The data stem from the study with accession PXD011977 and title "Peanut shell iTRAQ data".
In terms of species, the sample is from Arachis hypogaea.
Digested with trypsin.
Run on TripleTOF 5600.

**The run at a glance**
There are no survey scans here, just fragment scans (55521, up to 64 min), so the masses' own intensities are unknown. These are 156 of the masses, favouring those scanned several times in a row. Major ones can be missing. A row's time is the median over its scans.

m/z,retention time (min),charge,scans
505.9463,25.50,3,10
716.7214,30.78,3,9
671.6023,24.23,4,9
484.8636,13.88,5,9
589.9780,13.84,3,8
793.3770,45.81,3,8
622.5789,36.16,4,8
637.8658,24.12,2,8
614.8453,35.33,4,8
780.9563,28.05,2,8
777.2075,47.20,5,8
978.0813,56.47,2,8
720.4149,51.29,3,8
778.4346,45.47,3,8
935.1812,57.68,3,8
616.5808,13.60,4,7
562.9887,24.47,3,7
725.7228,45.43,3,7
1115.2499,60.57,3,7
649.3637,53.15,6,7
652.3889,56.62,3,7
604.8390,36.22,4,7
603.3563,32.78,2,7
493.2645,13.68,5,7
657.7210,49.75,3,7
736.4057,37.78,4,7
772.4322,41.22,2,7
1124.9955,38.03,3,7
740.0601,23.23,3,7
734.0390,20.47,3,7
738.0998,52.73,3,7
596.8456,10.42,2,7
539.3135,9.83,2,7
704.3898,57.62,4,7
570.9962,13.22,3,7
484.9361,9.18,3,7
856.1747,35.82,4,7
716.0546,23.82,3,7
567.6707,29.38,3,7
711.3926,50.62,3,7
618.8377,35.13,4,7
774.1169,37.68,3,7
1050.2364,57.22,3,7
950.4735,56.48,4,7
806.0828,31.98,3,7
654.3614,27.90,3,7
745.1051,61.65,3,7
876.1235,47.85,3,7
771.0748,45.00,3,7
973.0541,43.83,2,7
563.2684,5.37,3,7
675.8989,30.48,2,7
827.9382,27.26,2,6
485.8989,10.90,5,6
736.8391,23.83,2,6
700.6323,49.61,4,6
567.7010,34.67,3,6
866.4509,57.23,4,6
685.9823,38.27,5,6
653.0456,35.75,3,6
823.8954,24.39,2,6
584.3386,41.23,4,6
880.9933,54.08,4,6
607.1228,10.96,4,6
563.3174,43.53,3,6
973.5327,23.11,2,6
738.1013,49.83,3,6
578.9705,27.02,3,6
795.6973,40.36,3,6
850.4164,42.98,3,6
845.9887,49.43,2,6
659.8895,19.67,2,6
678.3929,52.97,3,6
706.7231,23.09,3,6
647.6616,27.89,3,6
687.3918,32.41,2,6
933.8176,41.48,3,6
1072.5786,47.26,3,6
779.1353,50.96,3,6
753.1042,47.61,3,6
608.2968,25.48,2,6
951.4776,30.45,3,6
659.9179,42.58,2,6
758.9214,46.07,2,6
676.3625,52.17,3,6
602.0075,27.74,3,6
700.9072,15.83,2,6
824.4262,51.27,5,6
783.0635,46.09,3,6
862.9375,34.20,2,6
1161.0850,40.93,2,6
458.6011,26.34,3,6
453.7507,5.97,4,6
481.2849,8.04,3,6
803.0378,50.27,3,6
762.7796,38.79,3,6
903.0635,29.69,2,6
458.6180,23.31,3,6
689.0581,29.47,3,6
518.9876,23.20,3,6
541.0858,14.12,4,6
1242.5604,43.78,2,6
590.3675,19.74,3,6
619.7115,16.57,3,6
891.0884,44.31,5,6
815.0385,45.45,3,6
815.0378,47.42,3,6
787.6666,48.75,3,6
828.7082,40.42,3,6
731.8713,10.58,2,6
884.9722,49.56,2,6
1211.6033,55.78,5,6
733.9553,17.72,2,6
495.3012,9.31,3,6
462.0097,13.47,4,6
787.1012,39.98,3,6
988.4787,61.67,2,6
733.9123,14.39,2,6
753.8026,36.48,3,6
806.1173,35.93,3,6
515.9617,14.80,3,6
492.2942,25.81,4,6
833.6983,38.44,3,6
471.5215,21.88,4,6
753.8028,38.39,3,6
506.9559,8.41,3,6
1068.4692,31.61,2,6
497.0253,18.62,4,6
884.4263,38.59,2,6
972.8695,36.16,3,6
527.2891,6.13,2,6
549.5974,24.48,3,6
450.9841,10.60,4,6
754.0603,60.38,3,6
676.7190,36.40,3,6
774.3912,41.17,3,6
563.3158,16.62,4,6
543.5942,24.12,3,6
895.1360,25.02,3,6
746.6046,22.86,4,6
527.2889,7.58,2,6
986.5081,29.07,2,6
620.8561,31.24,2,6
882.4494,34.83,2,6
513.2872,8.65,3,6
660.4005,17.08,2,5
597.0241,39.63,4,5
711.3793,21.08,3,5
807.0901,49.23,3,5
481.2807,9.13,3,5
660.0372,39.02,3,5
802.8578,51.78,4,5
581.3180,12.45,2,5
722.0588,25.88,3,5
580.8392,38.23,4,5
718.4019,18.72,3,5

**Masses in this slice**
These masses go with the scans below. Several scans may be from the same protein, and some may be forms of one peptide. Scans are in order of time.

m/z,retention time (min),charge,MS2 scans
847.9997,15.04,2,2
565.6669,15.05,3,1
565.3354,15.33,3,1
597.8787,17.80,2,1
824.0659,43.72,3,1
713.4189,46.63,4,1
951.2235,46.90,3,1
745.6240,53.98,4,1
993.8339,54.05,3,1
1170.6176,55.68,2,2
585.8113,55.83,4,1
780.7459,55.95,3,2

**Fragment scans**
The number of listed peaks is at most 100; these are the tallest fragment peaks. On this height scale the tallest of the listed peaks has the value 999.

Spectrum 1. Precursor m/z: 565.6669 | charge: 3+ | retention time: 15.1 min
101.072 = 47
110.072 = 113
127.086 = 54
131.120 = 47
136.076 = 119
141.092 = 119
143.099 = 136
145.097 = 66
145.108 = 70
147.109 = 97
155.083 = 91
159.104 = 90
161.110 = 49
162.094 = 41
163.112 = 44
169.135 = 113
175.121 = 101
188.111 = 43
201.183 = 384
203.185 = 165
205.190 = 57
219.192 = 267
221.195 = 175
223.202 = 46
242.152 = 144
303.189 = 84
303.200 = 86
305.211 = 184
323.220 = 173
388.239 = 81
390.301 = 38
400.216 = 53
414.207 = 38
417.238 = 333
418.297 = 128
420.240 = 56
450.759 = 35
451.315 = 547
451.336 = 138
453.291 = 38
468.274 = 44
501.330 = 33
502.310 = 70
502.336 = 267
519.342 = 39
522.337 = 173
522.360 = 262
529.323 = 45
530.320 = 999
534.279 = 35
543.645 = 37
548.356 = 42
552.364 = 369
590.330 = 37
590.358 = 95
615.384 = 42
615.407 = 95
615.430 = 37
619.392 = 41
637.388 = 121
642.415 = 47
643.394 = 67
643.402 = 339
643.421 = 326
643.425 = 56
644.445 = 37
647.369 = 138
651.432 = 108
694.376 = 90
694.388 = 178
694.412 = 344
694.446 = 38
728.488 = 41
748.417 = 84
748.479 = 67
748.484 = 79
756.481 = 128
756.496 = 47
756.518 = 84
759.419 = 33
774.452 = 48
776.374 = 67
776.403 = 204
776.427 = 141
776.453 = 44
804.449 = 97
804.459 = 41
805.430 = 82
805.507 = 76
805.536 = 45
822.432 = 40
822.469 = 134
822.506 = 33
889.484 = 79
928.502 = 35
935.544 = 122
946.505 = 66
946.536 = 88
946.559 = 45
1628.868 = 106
Explained peaks:
- y1 +K(itraq8), 451.315
- y2 +T, 552.364
- y3 +V, 651.432
- y4 +P, 748.484
- y5 +G, 805.507
- b1 +(itraq8)-I, 418.297
- b4 +GDG, 647.369
- b5 +E, 776.403
- b6 +I, 889.484
- b7 +G, 946.505
- b7-18, 928.502
- a1, 390.301
- whole tag, 305.211
Peptide candidates:
#1 (itraq8)-IGDGEIGPVTK(itraq8) picked at isotope +1 (prob. 0.99)

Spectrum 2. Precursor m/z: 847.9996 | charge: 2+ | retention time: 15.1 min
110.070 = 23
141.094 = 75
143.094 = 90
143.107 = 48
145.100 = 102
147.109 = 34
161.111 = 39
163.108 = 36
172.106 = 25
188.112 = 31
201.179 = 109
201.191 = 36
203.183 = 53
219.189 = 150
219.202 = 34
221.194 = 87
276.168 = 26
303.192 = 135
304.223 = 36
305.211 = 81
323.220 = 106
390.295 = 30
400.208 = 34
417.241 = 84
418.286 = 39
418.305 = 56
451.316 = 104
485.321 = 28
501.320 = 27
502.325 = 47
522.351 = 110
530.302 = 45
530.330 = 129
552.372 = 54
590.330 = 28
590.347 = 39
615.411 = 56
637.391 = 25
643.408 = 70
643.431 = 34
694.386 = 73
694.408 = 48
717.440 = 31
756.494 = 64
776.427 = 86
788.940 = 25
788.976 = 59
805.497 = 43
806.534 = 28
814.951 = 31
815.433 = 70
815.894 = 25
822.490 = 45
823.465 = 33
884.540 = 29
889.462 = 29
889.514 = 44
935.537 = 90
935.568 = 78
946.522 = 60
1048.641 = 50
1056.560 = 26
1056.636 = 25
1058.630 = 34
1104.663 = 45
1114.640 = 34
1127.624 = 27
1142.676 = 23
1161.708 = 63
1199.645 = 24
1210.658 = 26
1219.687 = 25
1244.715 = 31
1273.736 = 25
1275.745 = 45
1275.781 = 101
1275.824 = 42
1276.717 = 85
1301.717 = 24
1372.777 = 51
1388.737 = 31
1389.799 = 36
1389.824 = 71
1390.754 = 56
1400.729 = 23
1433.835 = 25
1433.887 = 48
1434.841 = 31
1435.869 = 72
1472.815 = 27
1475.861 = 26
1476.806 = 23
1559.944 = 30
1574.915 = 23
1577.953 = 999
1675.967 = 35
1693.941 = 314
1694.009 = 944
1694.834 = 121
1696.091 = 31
Explained peaks:
- y1 +K(itraq8), 451.316
- y2 +T, 552.372
- y5 +GPV, 805.497
- y8 +GEI, 1104.663
- y9 +D, 1219.687
- y10 +G, 1276.717
- b1 +(itraq8)-I, 418.305
- b3 +GD, 590.347
- b5 +GE, 776.427
- b6 +I, 889.514
- b7 +G, 946.522
- a1, 390.295
- prec, 1694.009
Peptide candidates:
#1 (itraq8)-IGDGEIGPVTK(itraq8) picked at isotope +1 (prob. 0.70)

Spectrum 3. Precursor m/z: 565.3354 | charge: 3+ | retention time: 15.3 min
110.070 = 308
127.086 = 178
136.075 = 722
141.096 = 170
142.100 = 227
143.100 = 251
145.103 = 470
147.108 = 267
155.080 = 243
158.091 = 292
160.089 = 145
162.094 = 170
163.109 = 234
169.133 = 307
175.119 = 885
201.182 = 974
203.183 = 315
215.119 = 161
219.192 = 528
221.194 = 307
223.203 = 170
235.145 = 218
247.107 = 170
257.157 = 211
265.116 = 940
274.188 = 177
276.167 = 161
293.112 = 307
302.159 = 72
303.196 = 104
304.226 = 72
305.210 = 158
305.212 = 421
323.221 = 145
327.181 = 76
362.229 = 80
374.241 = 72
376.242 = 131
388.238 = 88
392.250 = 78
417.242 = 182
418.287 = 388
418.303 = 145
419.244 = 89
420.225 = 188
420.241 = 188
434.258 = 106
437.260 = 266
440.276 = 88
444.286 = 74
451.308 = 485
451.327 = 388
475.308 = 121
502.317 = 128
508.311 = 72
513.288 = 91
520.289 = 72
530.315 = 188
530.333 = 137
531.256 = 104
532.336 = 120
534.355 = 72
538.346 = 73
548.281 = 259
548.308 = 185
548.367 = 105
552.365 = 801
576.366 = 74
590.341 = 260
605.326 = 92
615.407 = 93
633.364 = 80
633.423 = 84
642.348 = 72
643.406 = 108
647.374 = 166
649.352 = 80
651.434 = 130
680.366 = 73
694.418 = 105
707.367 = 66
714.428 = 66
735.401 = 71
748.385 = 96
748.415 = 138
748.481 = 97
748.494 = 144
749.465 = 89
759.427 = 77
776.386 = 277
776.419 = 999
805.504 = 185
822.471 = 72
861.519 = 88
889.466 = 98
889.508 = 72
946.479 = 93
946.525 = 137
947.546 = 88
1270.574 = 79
Explained peaks:
- y1 +K(itraq8), 451.327
- y2 +T, 552.365
- y3 +V, 651.434
- y4 +P, 748.481
- y5 +G, 805.504
- b1 +(itraq8)-I, 418.303
- b3 +GD, 590.341
- b4 +G, 647.374
- b5 +E, 776.419
- b6 +I, 889.508
- b7 +G, 946.525
- y2-18, 534.355
- y3-18, 633.423
Peptide candidates:
#1 (itraq8)-IGDGEIGPVTK(itraq8) (prob. 0.99)

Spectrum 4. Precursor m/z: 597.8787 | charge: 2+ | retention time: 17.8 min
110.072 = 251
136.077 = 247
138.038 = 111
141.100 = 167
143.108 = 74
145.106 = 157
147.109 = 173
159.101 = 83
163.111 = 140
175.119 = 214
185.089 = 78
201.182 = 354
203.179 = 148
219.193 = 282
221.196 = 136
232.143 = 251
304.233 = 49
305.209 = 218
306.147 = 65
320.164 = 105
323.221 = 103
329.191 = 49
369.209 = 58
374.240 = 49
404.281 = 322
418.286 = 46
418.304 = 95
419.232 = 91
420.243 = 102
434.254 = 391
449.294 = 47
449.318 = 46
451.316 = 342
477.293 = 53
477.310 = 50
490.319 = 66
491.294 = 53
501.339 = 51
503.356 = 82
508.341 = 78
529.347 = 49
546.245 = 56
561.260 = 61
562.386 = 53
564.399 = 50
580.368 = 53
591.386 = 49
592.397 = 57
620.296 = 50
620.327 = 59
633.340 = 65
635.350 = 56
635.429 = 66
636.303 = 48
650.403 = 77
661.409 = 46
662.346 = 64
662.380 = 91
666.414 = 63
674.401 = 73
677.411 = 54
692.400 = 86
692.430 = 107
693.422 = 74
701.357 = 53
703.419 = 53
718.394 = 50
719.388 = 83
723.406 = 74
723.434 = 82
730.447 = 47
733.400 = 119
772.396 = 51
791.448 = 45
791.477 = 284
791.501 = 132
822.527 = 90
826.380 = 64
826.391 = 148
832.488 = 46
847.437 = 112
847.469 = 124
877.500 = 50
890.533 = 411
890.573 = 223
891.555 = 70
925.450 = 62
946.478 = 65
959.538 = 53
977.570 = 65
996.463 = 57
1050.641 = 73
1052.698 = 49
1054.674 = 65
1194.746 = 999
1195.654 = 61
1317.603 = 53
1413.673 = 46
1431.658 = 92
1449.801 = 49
Explained peaks:
- y1 +R, 175.119
- y5, 529.347
- y7 +VY, 791.477
- b1 +(itraq8)-V, 404.281
- b3 +VY, 666.414
- b4 +G, 723.434
- prec, 1194.746
- imm(Y), 136.077
Peptide candidates:
#1 (itraq8)-VVYGVVVR (prob. 0.90)
Probable second peptide in the scan: (itraq8)-EINGAGINSSFAVHQDVDGR (4+, m/z 598.30): y2 232.143, y5 561.260, y7 826.380, y8 925.450, y13 1431.658

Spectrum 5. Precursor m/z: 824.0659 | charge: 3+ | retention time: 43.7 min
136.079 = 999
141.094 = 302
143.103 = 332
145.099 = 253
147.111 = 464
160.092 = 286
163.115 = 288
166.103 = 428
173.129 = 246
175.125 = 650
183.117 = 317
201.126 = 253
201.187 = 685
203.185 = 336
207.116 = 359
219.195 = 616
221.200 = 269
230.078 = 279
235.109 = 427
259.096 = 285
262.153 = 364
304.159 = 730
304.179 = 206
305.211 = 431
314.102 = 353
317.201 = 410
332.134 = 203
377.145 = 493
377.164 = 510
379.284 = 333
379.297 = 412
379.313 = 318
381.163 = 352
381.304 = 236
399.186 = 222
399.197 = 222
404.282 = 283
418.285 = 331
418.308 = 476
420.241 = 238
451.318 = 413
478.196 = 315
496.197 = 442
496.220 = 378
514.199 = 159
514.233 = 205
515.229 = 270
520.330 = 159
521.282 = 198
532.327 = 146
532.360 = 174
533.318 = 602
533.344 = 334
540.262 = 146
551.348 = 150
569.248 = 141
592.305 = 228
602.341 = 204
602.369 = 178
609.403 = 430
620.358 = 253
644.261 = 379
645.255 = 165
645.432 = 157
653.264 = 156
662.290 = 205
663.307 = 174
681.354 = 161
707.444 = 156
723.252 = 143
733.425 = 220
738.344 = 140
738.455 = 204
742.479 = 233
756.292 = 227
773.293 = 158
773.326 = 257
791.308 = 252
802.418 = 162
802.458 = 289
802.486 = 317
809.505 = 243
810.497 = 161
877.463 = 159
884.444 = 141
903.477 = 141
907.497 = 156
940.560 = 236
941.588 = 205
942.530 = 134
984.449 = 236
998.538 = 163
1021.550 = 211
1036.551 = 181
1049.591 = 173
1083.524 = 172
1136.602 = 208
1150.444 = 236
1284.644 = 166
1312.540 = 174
Explained peaks: none
Peptide candidates: no reliable match

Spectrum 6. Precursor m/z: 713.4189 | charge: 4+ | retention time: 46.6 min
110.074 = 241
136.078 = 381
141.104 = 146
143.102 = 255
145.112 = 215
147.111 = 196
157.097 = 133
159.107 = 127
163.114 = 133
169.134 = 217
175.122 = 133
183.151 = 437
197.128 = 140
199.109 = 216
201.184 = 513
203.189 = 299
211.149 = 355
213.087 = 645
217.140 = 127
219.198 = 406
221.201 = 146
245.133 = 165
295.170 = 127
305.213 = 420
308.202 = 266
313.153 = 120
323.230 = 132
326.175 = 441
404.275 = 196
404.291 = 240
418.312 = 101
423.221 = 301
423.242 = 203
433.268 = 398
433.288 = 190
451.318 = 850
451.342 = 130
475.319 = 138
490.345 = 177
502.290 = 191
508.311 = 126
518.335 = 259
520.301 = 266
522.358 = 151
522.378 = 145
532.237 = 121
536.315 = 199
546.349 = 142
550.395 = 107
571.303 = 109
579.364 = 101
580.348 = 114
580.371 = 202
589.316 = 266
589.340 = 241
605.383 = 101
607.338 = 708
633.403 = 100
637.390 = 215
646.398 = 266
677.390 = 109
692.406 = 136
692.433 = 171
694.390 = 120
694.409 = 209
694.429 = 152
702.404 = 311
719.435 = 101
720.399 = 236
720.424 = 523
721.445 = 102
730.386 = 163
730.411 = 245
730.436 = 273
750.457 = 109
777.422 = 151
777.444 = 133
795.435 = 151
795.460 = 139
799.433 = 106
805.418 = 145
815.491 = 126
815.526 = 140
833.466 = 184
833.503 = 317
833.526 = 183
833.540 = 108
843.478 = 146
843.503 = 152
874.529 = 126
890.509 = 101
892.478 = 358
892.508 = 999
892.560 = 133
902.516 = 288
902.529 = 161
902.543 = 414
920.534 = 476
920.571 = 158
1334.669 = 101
Explained peaks:
- y1 +K(itraq8), 451.318
- y2 +E, 580.371
- y3 +N, 694.409
- y4 +T, 795.460
- y5 +P, 892.508
- b1 +(itraq8)-Q, 433.268
- b2 +S, 520.301
- b3 +S, 607.338
- b4 +L, 720.424
- b5 +L, 833.503
- b6 +S, 920.534
- y3-17, 677.390
- y4-18, 777.444
- b2-18, 502.290
- b3-18, 589.316
- b4-18, 702.404
- b5-18, 815.491
- b6-18, 902.529
- int(PTN), 313.153
- int(LPD), 326.175
- int(PPLPL), 518.335
- whole tag, 305.213
Peptide candidates:
#1 (itraq8)-QSSLLSPPLPLPDLPVPTNEK(itraq8) (prob. 0.99)
Probable second peptide in the scan: (itraq8)-VNQMIEDAEPFEGEPLLDAK(itraq8) (4+, m/z 714.13): y2 522.358, y3 637.390, b4 777.422, b5 890.509, b9 1334.669

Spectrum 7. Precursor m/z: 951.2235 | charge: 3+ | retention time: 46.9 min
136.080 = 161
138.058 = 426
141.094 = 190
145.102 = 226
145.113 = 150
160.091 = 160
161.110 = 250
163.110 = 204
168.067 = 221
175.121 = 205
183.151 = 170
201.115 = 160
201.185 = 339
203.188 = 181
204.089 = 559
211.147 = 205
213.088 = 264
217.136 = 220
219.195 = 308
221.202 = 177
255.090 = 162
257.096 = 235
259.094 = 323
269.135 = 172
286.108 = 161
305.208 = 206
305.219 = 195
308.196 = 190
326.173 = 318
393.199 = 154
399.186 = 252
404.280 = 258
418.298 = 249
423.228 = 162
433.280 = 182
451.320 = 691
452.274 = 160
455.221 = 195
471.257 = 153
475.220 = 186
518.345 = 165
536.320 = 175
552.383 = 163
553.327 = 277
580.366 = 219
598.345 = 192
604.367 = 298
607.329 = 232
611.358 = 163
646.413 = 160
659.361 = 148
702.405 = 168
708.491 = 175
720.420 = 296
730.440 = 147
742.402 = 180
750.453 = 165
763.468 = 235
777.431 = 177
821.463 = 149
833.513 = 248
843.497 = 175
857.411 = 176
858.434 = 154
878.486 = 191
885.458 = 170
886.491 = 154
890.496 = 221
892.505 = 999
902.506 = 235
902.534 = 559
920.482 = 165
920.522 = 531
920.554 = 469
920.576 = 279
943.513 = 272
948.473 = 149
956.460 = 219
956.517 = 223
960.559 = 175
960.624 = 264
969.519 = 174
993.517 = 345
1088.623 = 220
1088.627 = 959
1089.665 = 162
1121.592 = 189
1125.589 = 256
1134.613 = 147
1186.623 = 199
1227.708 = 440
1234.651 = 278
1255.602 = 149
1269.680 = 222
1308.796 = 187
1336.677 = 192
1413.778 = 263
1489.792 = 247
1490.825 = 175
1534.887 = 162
Explained peaks:
- y1 +K(itraq8), 451.320
- y2 +E, 580.366
- y5 +PTN, 892.505
- y7 +PV, 1088.627
- y10 +PDL, 1413.778
- b3 +(itraq8)-QSS, 607.329
- b4 +L, 720.420
- b5 +L, 833.513
- b6 +S, 920.522
- b9 +PPL, 1227.708
- b12 +PLP, 1534.887
- y4-18, 777.431
- b4-18, 702.405
- b6-18, 902.534
- int(PPL), 308.196
- int(LPD), 326.173
Peptide candidates:
#1 (itraq8)-QSSLLSPPLPLPDLPVPTNEK(itraq8) picked at isotope +1 (prob. 0.99)

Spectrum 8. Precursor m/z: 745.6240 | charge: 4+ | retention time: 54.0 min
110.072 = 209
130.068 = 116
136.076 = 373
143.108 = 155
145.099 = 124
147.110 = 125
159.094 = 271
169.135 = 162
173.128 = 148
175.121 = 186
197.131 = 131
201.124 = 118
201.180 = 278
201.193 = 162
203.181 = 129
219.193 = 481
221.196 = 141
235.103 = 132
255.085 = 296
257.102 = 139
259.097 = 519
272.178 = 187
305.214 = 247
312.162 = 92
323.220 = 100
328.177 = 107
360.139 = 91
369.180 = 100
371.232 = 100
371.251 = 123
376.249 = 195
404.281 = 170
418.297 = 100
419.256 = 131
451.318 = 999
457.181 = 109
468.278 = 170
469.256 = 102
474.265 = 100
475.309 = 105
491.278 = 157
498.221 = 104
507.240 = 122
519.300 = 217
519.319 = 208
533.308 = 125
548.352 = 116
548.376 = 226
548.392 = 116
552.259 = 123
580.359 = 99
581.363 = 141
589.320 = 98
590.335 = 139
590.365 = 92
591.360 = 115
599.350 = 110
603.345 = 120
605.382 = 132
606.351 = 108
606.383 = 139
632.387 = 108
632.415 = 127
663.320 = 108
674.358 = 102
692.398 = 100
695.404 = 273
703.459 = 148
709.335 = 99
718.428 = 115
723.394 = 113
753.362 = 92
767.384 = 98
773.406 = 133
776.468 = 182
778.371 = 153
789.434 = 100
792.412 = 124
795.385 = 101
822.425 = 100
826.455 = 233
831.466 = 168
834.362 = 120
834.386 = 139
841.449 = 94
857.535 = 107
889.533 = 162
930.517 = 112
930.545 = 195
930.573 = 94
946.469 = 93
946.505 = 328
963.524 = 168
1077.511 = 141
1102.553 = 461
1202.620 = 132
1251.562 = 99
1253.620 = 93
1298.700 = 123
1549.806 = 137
Explained peaks:
- y1 +R, 175.121
- y5, 599.350
- y8 +PYS, 946.505
- y11 +GSY, 1253.620
- y20^2+, 1077.511
- b1 +(itraq8)-Y, 468.278
- b2 +L, 581.363
- b3 +N, 695.404
- b4 +M, 826.455
- b6 +FE, 1102.553
- b8 +VP, 1298.700
- imm(Y), 136.076
- whole tag, 305.214
Peptide candidates:
#1 (itraq8)-YLNMFEVPVANGSGSYPYSLDVPR (prob. 0.90)

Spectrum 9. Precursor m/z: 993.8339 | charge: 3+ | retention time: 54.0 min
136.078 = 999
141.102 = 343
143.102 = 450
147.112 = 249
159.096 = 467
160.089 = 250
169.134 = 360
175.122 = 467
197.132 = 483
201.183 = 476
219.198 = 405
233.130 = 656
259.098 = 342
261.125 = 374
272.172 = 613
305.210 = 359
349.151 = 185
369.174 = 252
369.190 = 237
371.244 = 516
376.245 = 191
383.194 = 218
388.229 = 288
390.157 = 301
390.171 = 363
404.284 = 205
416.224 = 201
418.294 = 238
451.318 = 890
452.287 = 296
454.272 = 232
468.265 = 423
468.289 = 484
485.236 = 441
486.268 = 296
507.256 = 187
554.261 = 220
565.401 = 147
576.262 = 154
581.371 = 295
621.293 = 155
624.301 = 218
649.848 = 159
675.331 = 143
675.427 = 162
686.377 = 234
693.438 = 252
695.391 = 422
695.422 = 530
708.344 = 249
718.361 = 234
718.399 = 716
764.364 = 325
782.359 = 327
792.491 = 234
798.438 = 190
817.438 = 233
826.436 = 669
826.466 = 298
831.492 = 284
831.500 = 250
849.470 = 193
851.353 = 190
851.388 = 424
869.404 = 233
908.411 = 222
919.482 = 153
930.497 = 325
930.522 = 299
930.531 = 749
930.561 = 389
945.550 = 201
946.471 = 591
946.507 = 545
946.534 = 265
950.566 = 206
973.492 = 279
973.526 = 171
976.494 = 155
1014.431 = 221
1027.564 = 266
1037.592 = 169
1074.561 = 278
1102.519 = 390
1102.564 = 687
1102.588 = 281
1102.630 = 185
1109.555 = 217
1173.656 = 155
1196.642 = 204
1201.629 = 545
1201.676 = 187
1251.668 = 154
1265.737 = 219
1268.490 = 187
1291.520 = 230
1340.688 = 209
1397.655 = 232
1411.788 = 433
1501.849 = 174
Same neutral mass as scan 8, at another charge and at about the same time. Shared peaks include scan 8's b2, b3, b6 and y8.
Explained peaks:
- y2 +PR, 272.172
- y3 +V, 371.244
- y4 +D, 486.268
- y6 +SL, 686.377
- y8 +PY, 946.507
- y9 +Y, 1109.555
- y13, 1397.655
- b2 +(itraq8)-YL, 581.371
- b3 +N, 695.391
- b4 +M, 826.436
- b5 +F, 973.526
- b6 +E, 1102.564
- b7 +V, 1201.629
- y4-18, 468.265
- y7-18^2+, 416.224
- a6, 1074.561
- int(PYSLDV), 675.331
- imm(Y), 136.078
Peptide candidates:
#1 (itraq8)-YLNMFEVPVANGSGSYPYSLDVPR (prob. 0.99)

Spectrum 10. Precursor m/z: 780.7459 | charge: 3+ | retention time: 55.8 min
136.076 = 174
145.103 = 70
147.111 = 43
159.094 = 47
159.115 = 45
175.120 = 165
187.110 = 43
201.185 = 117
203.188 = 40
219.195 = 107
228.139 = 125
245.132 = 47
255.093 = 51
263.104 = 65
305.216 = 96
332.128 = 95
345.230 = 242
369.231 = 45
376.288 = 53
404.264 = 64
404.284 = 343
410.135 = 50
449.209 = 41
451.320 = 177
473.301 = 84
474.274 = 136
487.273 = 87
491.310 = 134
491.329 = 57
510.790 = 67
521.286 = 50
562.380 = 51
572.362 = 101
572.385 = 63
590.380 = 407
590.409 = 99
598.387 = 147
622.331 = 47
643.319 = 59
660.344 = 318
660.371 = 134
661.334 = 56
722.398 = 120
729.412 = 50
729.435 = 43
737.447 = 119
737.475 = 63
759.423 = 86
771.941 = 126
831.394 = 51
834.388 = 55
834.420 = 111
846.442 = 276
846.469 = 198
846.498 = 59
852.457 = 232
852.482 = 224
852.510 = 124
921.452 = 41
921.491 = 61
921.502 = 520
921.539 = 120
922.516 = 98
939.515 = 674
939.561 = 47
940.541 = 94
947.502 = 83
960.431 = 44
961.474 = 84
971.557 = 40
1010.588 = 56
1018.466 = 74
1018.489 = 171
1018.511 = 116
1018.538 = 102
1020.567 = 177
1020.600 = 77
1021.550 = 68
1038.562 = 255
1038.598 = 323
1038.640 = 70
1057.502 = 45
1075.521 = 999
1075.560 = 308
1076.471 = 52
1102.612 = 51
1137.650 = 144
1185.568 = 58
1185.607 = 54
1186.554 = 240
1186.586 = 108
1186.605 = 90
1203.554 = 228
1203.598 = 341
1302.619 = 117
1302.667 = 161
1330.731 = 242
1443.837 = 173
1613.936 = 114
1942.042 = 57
Explained peaks:
- y1 +R, 175.120
- y3 +GL, 345.230
- y4 +E, 474.274
- y5 +W, 660.344
- y6 +V, 759.423
- y7 +S, 846.442
- y8 +D, 961.474
- y9 +G, 1018.489
- y10 +G, 1075.521
- y11 +Q, 1203.554
- y12 +V, 1302.667
- b1 +(itraq8)-V, 404.284
- b2 +S, 491.310
- b3 +V, 590.380
- b4 +F, 737.447
- b5 +D, 852.482
- b6 +S, 939.515
- b7 +V, 1038.562
- b8 +V, 1137.650
- y5-17, 643.319
- y10-18, 1057.502
- y11-18, 1185.568
- y11-17, 1186.554
- b2-18, 473.301
- b3-18, 572.362
- b6-18, 921.502
- b7-18, 1020.567
- a1, 376.288
- a3, 562.380
- a7, 1010.588
- int(SV), 187.110
- int(FD), 263.104
- imm(W), 159.094
- whole tag, 305.216
Peptide candidates:
#1 (itraq8)-VSVFDSVVQGGDSVWEGLR (prob. 0.99)

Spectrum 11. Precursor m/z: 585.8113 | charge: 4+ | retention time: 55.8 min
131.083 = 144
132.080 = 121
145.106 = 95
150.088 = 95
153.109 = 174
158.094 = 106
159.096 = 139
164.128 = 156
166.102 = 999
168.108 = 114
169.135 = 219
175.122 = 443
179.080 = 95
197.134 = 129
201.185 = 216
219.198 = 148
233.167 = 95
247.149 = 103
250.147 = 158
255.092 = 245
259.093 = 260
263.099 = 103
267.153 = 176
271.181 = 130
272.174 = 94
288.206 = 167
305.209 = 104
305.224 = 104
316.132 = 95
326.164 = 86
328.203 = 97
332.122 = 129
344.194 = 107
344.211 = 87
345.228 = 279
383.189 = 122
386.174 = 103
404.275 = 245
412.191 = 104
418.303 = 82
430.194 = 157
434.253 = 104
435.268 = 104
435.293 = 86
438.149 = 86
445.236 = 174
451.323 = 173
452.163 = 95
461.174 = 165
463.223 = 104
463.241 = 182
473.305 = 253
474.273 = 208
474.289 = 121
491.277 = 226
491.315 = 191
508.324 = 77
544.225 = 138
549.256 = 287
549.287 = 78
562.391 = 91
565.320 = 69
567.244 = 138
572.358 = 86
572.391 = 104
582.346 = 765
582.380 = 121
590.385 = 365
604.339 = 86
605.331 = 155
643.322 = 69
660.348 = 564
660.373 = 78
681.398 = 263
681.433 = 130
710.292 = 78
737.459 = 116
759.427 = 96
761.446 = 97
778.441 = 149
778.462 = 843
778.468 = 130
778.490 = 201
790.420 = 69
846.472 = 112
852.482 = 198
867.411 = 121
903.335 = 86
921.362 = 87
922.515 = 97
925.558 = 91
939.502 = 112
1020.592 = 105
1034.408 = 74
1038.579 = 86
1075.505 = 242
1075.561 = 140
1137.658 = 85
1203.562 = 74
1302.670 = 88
Same neutral mass as scan 10, in a different charge state and at about the same time. Shared peaks include scan 10's y1, y3, y4, y5, y6, y10, y11 and y12.
Explained peaks:
- y1 +R, 175.122
- y2 +L, 288.206
- y3 +G, 345.228
- y4 +E, 474.273
- y5 +W, 660.348
- y6 +V, 759.427
- y10, 1075.505
- y11 +Q, 1203.562
- y12 +V, 1302.670
- b1 +(itraq8)-V, 404.275
- b2 +S, 491.315
- b3 +V, 590.385
- b4 +F, 737.459
- b5 +D, 852.482
- b6 +S, 939.502
- b7 +V, 1038.579
- b8 +V, 1137.658
- y1-17, 158.094
- y2-17, 271.181
- y3-17, 328.203
- y5-17, 643.322
- y16-17^2+, 867.411
- b2-18, 473.305
- b7-18, 1020.592
- a3, 562.391
- imm(W), 159.096
Peptide candidates:
#1 (itraq8)-VSVFDSVVQGGDSVWEGLR (prob. 0.99)

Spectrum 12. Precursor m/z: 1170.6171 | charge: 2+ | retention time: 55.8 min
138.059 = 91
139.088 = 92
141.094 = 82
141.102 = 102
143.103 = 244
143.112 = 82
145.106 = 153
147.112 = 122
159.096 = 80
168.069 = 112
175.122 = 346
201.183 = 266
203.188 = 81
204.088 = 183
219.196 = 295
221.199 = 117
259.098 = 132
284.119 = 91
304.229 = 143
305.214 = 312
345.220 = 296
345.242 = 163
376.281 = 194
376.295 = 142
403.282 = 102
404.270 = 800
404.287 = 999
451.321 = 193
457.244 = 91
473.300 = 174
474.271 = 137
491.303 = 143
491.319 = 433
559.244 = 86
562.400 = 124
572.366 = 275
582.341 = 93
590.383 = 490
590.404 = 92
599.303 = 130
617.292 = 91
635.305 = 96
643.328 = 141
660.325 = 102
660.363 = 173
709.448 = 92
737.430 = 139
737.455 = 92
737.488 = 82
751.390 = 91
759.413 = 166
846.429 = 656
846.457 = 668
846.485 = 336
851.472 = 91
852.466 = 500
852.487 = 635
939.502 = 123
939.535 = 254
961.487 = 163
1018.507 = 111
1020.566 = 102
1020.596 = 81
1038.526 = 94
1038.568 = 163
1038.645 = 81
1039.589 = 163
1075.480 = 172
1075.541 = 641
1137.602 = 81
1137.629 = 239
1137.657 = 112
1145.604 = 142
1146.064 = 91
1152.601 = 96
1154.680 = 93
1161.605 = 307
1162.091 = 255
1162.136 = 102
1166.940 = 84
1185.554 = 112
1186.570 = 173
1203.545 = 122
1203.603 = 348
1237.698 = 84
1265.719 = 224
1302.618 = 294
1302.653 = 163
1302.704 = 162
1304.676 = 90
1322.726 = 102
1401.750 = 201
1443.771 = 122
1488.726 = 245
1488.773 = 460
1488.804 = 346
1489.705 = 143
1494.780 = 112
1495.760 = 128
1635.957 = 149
The same neutral mass as scan 11, in a different charge state and at about the same time. Shared peaks include scan 11's b7, b8, y1, y3, y4, y5, y6 and y12.
Explained peaks:
- y1 +R, 175.122
- y3 +GL, 345.220
- y4 +E, 474.271
- y5 +W, 660.363
- y6 +V, 759.413
- y7 +S, 846.457
- y8 +D, 961.487
- y9 +G, 1018.507
- y10 +G, 1075.541
- y11 +Q, 1203.603
- y12 +V, 1302.653
- y13 +V, 1401.750
- y14 +S, 1488.726
- b1 +(itraq8)-V, 404.287
- b2 +S, 491.319
- b3 +V, 590.383
- b4 +F, 737.455
- b5 +D, 852.487
- b6 +S, 939.502
- b7 +V, 1038.568
- b8 +V, 1137.657
- b9 +Q, 1265.719
- b10 +G, 1322.726
- b12 +GD, 1494.780
- y4-17, 457.244
- y5-17, 643.328
- y11-18, 1185.554
- y11-17, 1186.570
- b2-18, 473.300
- b3-18, 572.366
- b7-18, 1020.566
- a1, 376.281
- a3, 562.400
- prec-18^2+, 1161.605
- prec-17^2+, 1162.091
- imm(W), 159.096
- whole tag, 305.214
Peptide candidates:
#1 (itraq8)-VSVFDSVVQGGDSVWEGLR (prob. 0.99)

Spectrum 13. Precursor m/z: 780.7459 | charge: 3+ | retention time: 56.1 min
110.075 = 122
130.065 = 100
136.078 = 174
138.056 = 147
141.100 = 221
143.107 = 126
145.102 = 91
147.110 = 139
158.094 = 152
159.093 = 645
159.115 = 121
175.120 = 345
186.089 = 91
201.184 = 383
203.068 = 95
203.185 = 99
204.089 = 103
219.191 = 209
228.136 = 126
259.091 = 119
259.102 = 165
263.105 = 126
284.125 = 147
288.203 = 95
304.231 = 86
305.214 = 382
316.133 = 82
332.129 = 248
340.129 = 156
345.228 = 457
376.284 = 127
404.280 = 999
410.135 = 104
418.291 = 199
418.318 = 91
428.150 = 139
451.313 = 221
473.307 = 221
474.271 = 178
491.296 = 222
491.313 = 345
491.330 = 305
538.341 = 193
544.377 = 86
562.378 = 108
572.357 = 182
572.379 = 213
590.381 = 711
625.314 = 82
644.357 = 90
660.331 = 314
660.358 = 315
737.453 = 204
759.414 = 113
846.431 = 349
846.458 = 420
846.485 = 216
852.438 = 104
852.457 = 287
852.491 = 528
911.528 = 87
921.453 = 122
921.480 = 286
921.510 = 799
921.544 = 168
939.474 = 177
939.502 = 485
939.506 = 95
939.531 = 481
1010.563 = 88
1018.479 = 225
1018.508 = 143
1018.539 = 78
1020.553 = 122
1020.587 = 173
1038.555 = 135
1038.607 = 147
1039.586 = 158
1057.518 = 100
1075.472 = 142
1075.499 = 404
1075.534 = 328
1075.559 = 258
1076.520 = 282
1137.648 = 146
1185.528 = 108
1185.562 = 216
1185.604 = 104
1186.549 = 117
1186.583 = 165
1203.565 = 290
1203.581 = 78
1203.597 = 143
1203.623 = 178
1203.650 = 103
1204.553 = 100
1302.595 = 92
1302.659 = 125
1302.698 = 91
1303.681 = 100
Same precursor as scan 10 and at about the same time. Recurring here: that scan's y3, y4, y5, y6, y7, y9, y10 and y12.
Explained peaks:
- y1 +R, 175.120
- y2 +L, 288.203
- y3 +G, 345.228
- y4 +E, 474.271
- y5 +W, 660.358
- y6 +V, 759.414
- y7 +S, 846.458
- y9 +GD, 1018.508
- y10 +G, 1075.534
- y11 +Q, 1203.581
- y12 +V, 1302.659
- b1 +(itraq8)-V, 404.280
- b2 +S, 491.313
- b3 +V, 590.381
- b4 +F, 737.453
- b5 +D, 852.491
- b6 +S, 939.506
- b8 +VV, 1137.648
- y1-17, 158.094
- y10-18, 1057.518
- y11-18, 1185.562
- y11-17, 1186.549
- b2-18, 473.307
- b3-18, 572.379
- b6-18, 921.510
- b7-18, 1020.553
- a1, 376.284
- a3, 562.378
- int(QG), 186.089
- int(DS), 203.068
- int(VQ), 228.136
- int(FD), 263.105
- int(WE), 316.133
- imm(W), 159.093
- whole tag, 305.214
Peptide candidates:
#1 (itraq8)-VSVFDSVVQGGDSVWEGLR (prob. 0.99)

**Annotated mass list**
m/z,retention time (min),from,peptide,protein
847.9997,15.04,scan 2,(itraq8)-IGDGEIGPVTK(itraq8) picked at isotope +1 (uncertain),"FAM86 N-terminal domain-containing protein (A0A445CNL7), if the peptide is right"
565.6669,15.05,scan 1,(itraq8)-IGDGEIGPVTK(itraq8) picked at isotope +1,FAM86 N-terminal domain-containing protein (A0A445CNL7)
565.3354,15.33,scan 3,(itraq8)-IGDGEIGPVTK(itraq8),FAM86 N-terminal domain-containing protein (A0A445CNL7)
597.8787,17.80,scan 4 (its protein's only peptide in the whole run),(itraq8)-VVYGVVVR,50S ribosomal protein (A0A445EV02) (rests on one peptide)
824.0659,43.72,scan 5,unassigned,-
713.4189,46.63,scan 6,(itraq8)-QSSLLSPPLPLPDLPVPTNEK(itraq8),FAM86 N-terminal domain-containing protein (A0A445CNL7)
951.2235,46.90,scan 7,(itraq8)-QSSLLSPPLPLPDLPVPTNEK(itraq8) picked at isotope +1,FAM86 N-terminal domain-containing protein (A0A445CNL7)
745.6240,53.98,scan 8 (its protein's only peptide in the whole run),(itraq8)-YLNMFEVPVANGSGSYPYSLDVPR,Proteasome activator subunit 4 (A0A445EW91) (rests on one peptide)
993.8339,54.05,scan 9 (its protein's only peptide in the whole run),(itraq8)-YLNMFEVPVANGSGSYPYSLDVPR,Proteasome activator subunit 4 (A0A445EW91) (rests on one peptide)
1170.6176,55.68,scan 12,(itraq8)-VSVFDSVVQGGDSVWEGLR,FAM86 N-terminal domain-containing protein (A0A445CNL7)
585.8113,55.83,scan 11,(itraq8)-VSVFDSVVQGGDSVWEGLR,FAM86 N-terminal domain-containing protein (A0A445CNL7)
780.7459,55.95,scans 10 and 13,(itraq8)-VSVFDSVVQGGDSVWEGLR,FAM86 N-terminal domain-containing protein (A0A445CNL7)

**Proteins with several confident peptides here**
- Scans 1, 3, 6, 7, 10, 11, 12 and 13: 3 peptides of FAM86 N-terminal domain-containing protein (Ahy_A06g027425, A0A445CNL7). These scans cover residues 668-688, 705-723 and 949-959 of its 976 residues. Scan 2 may belong here too.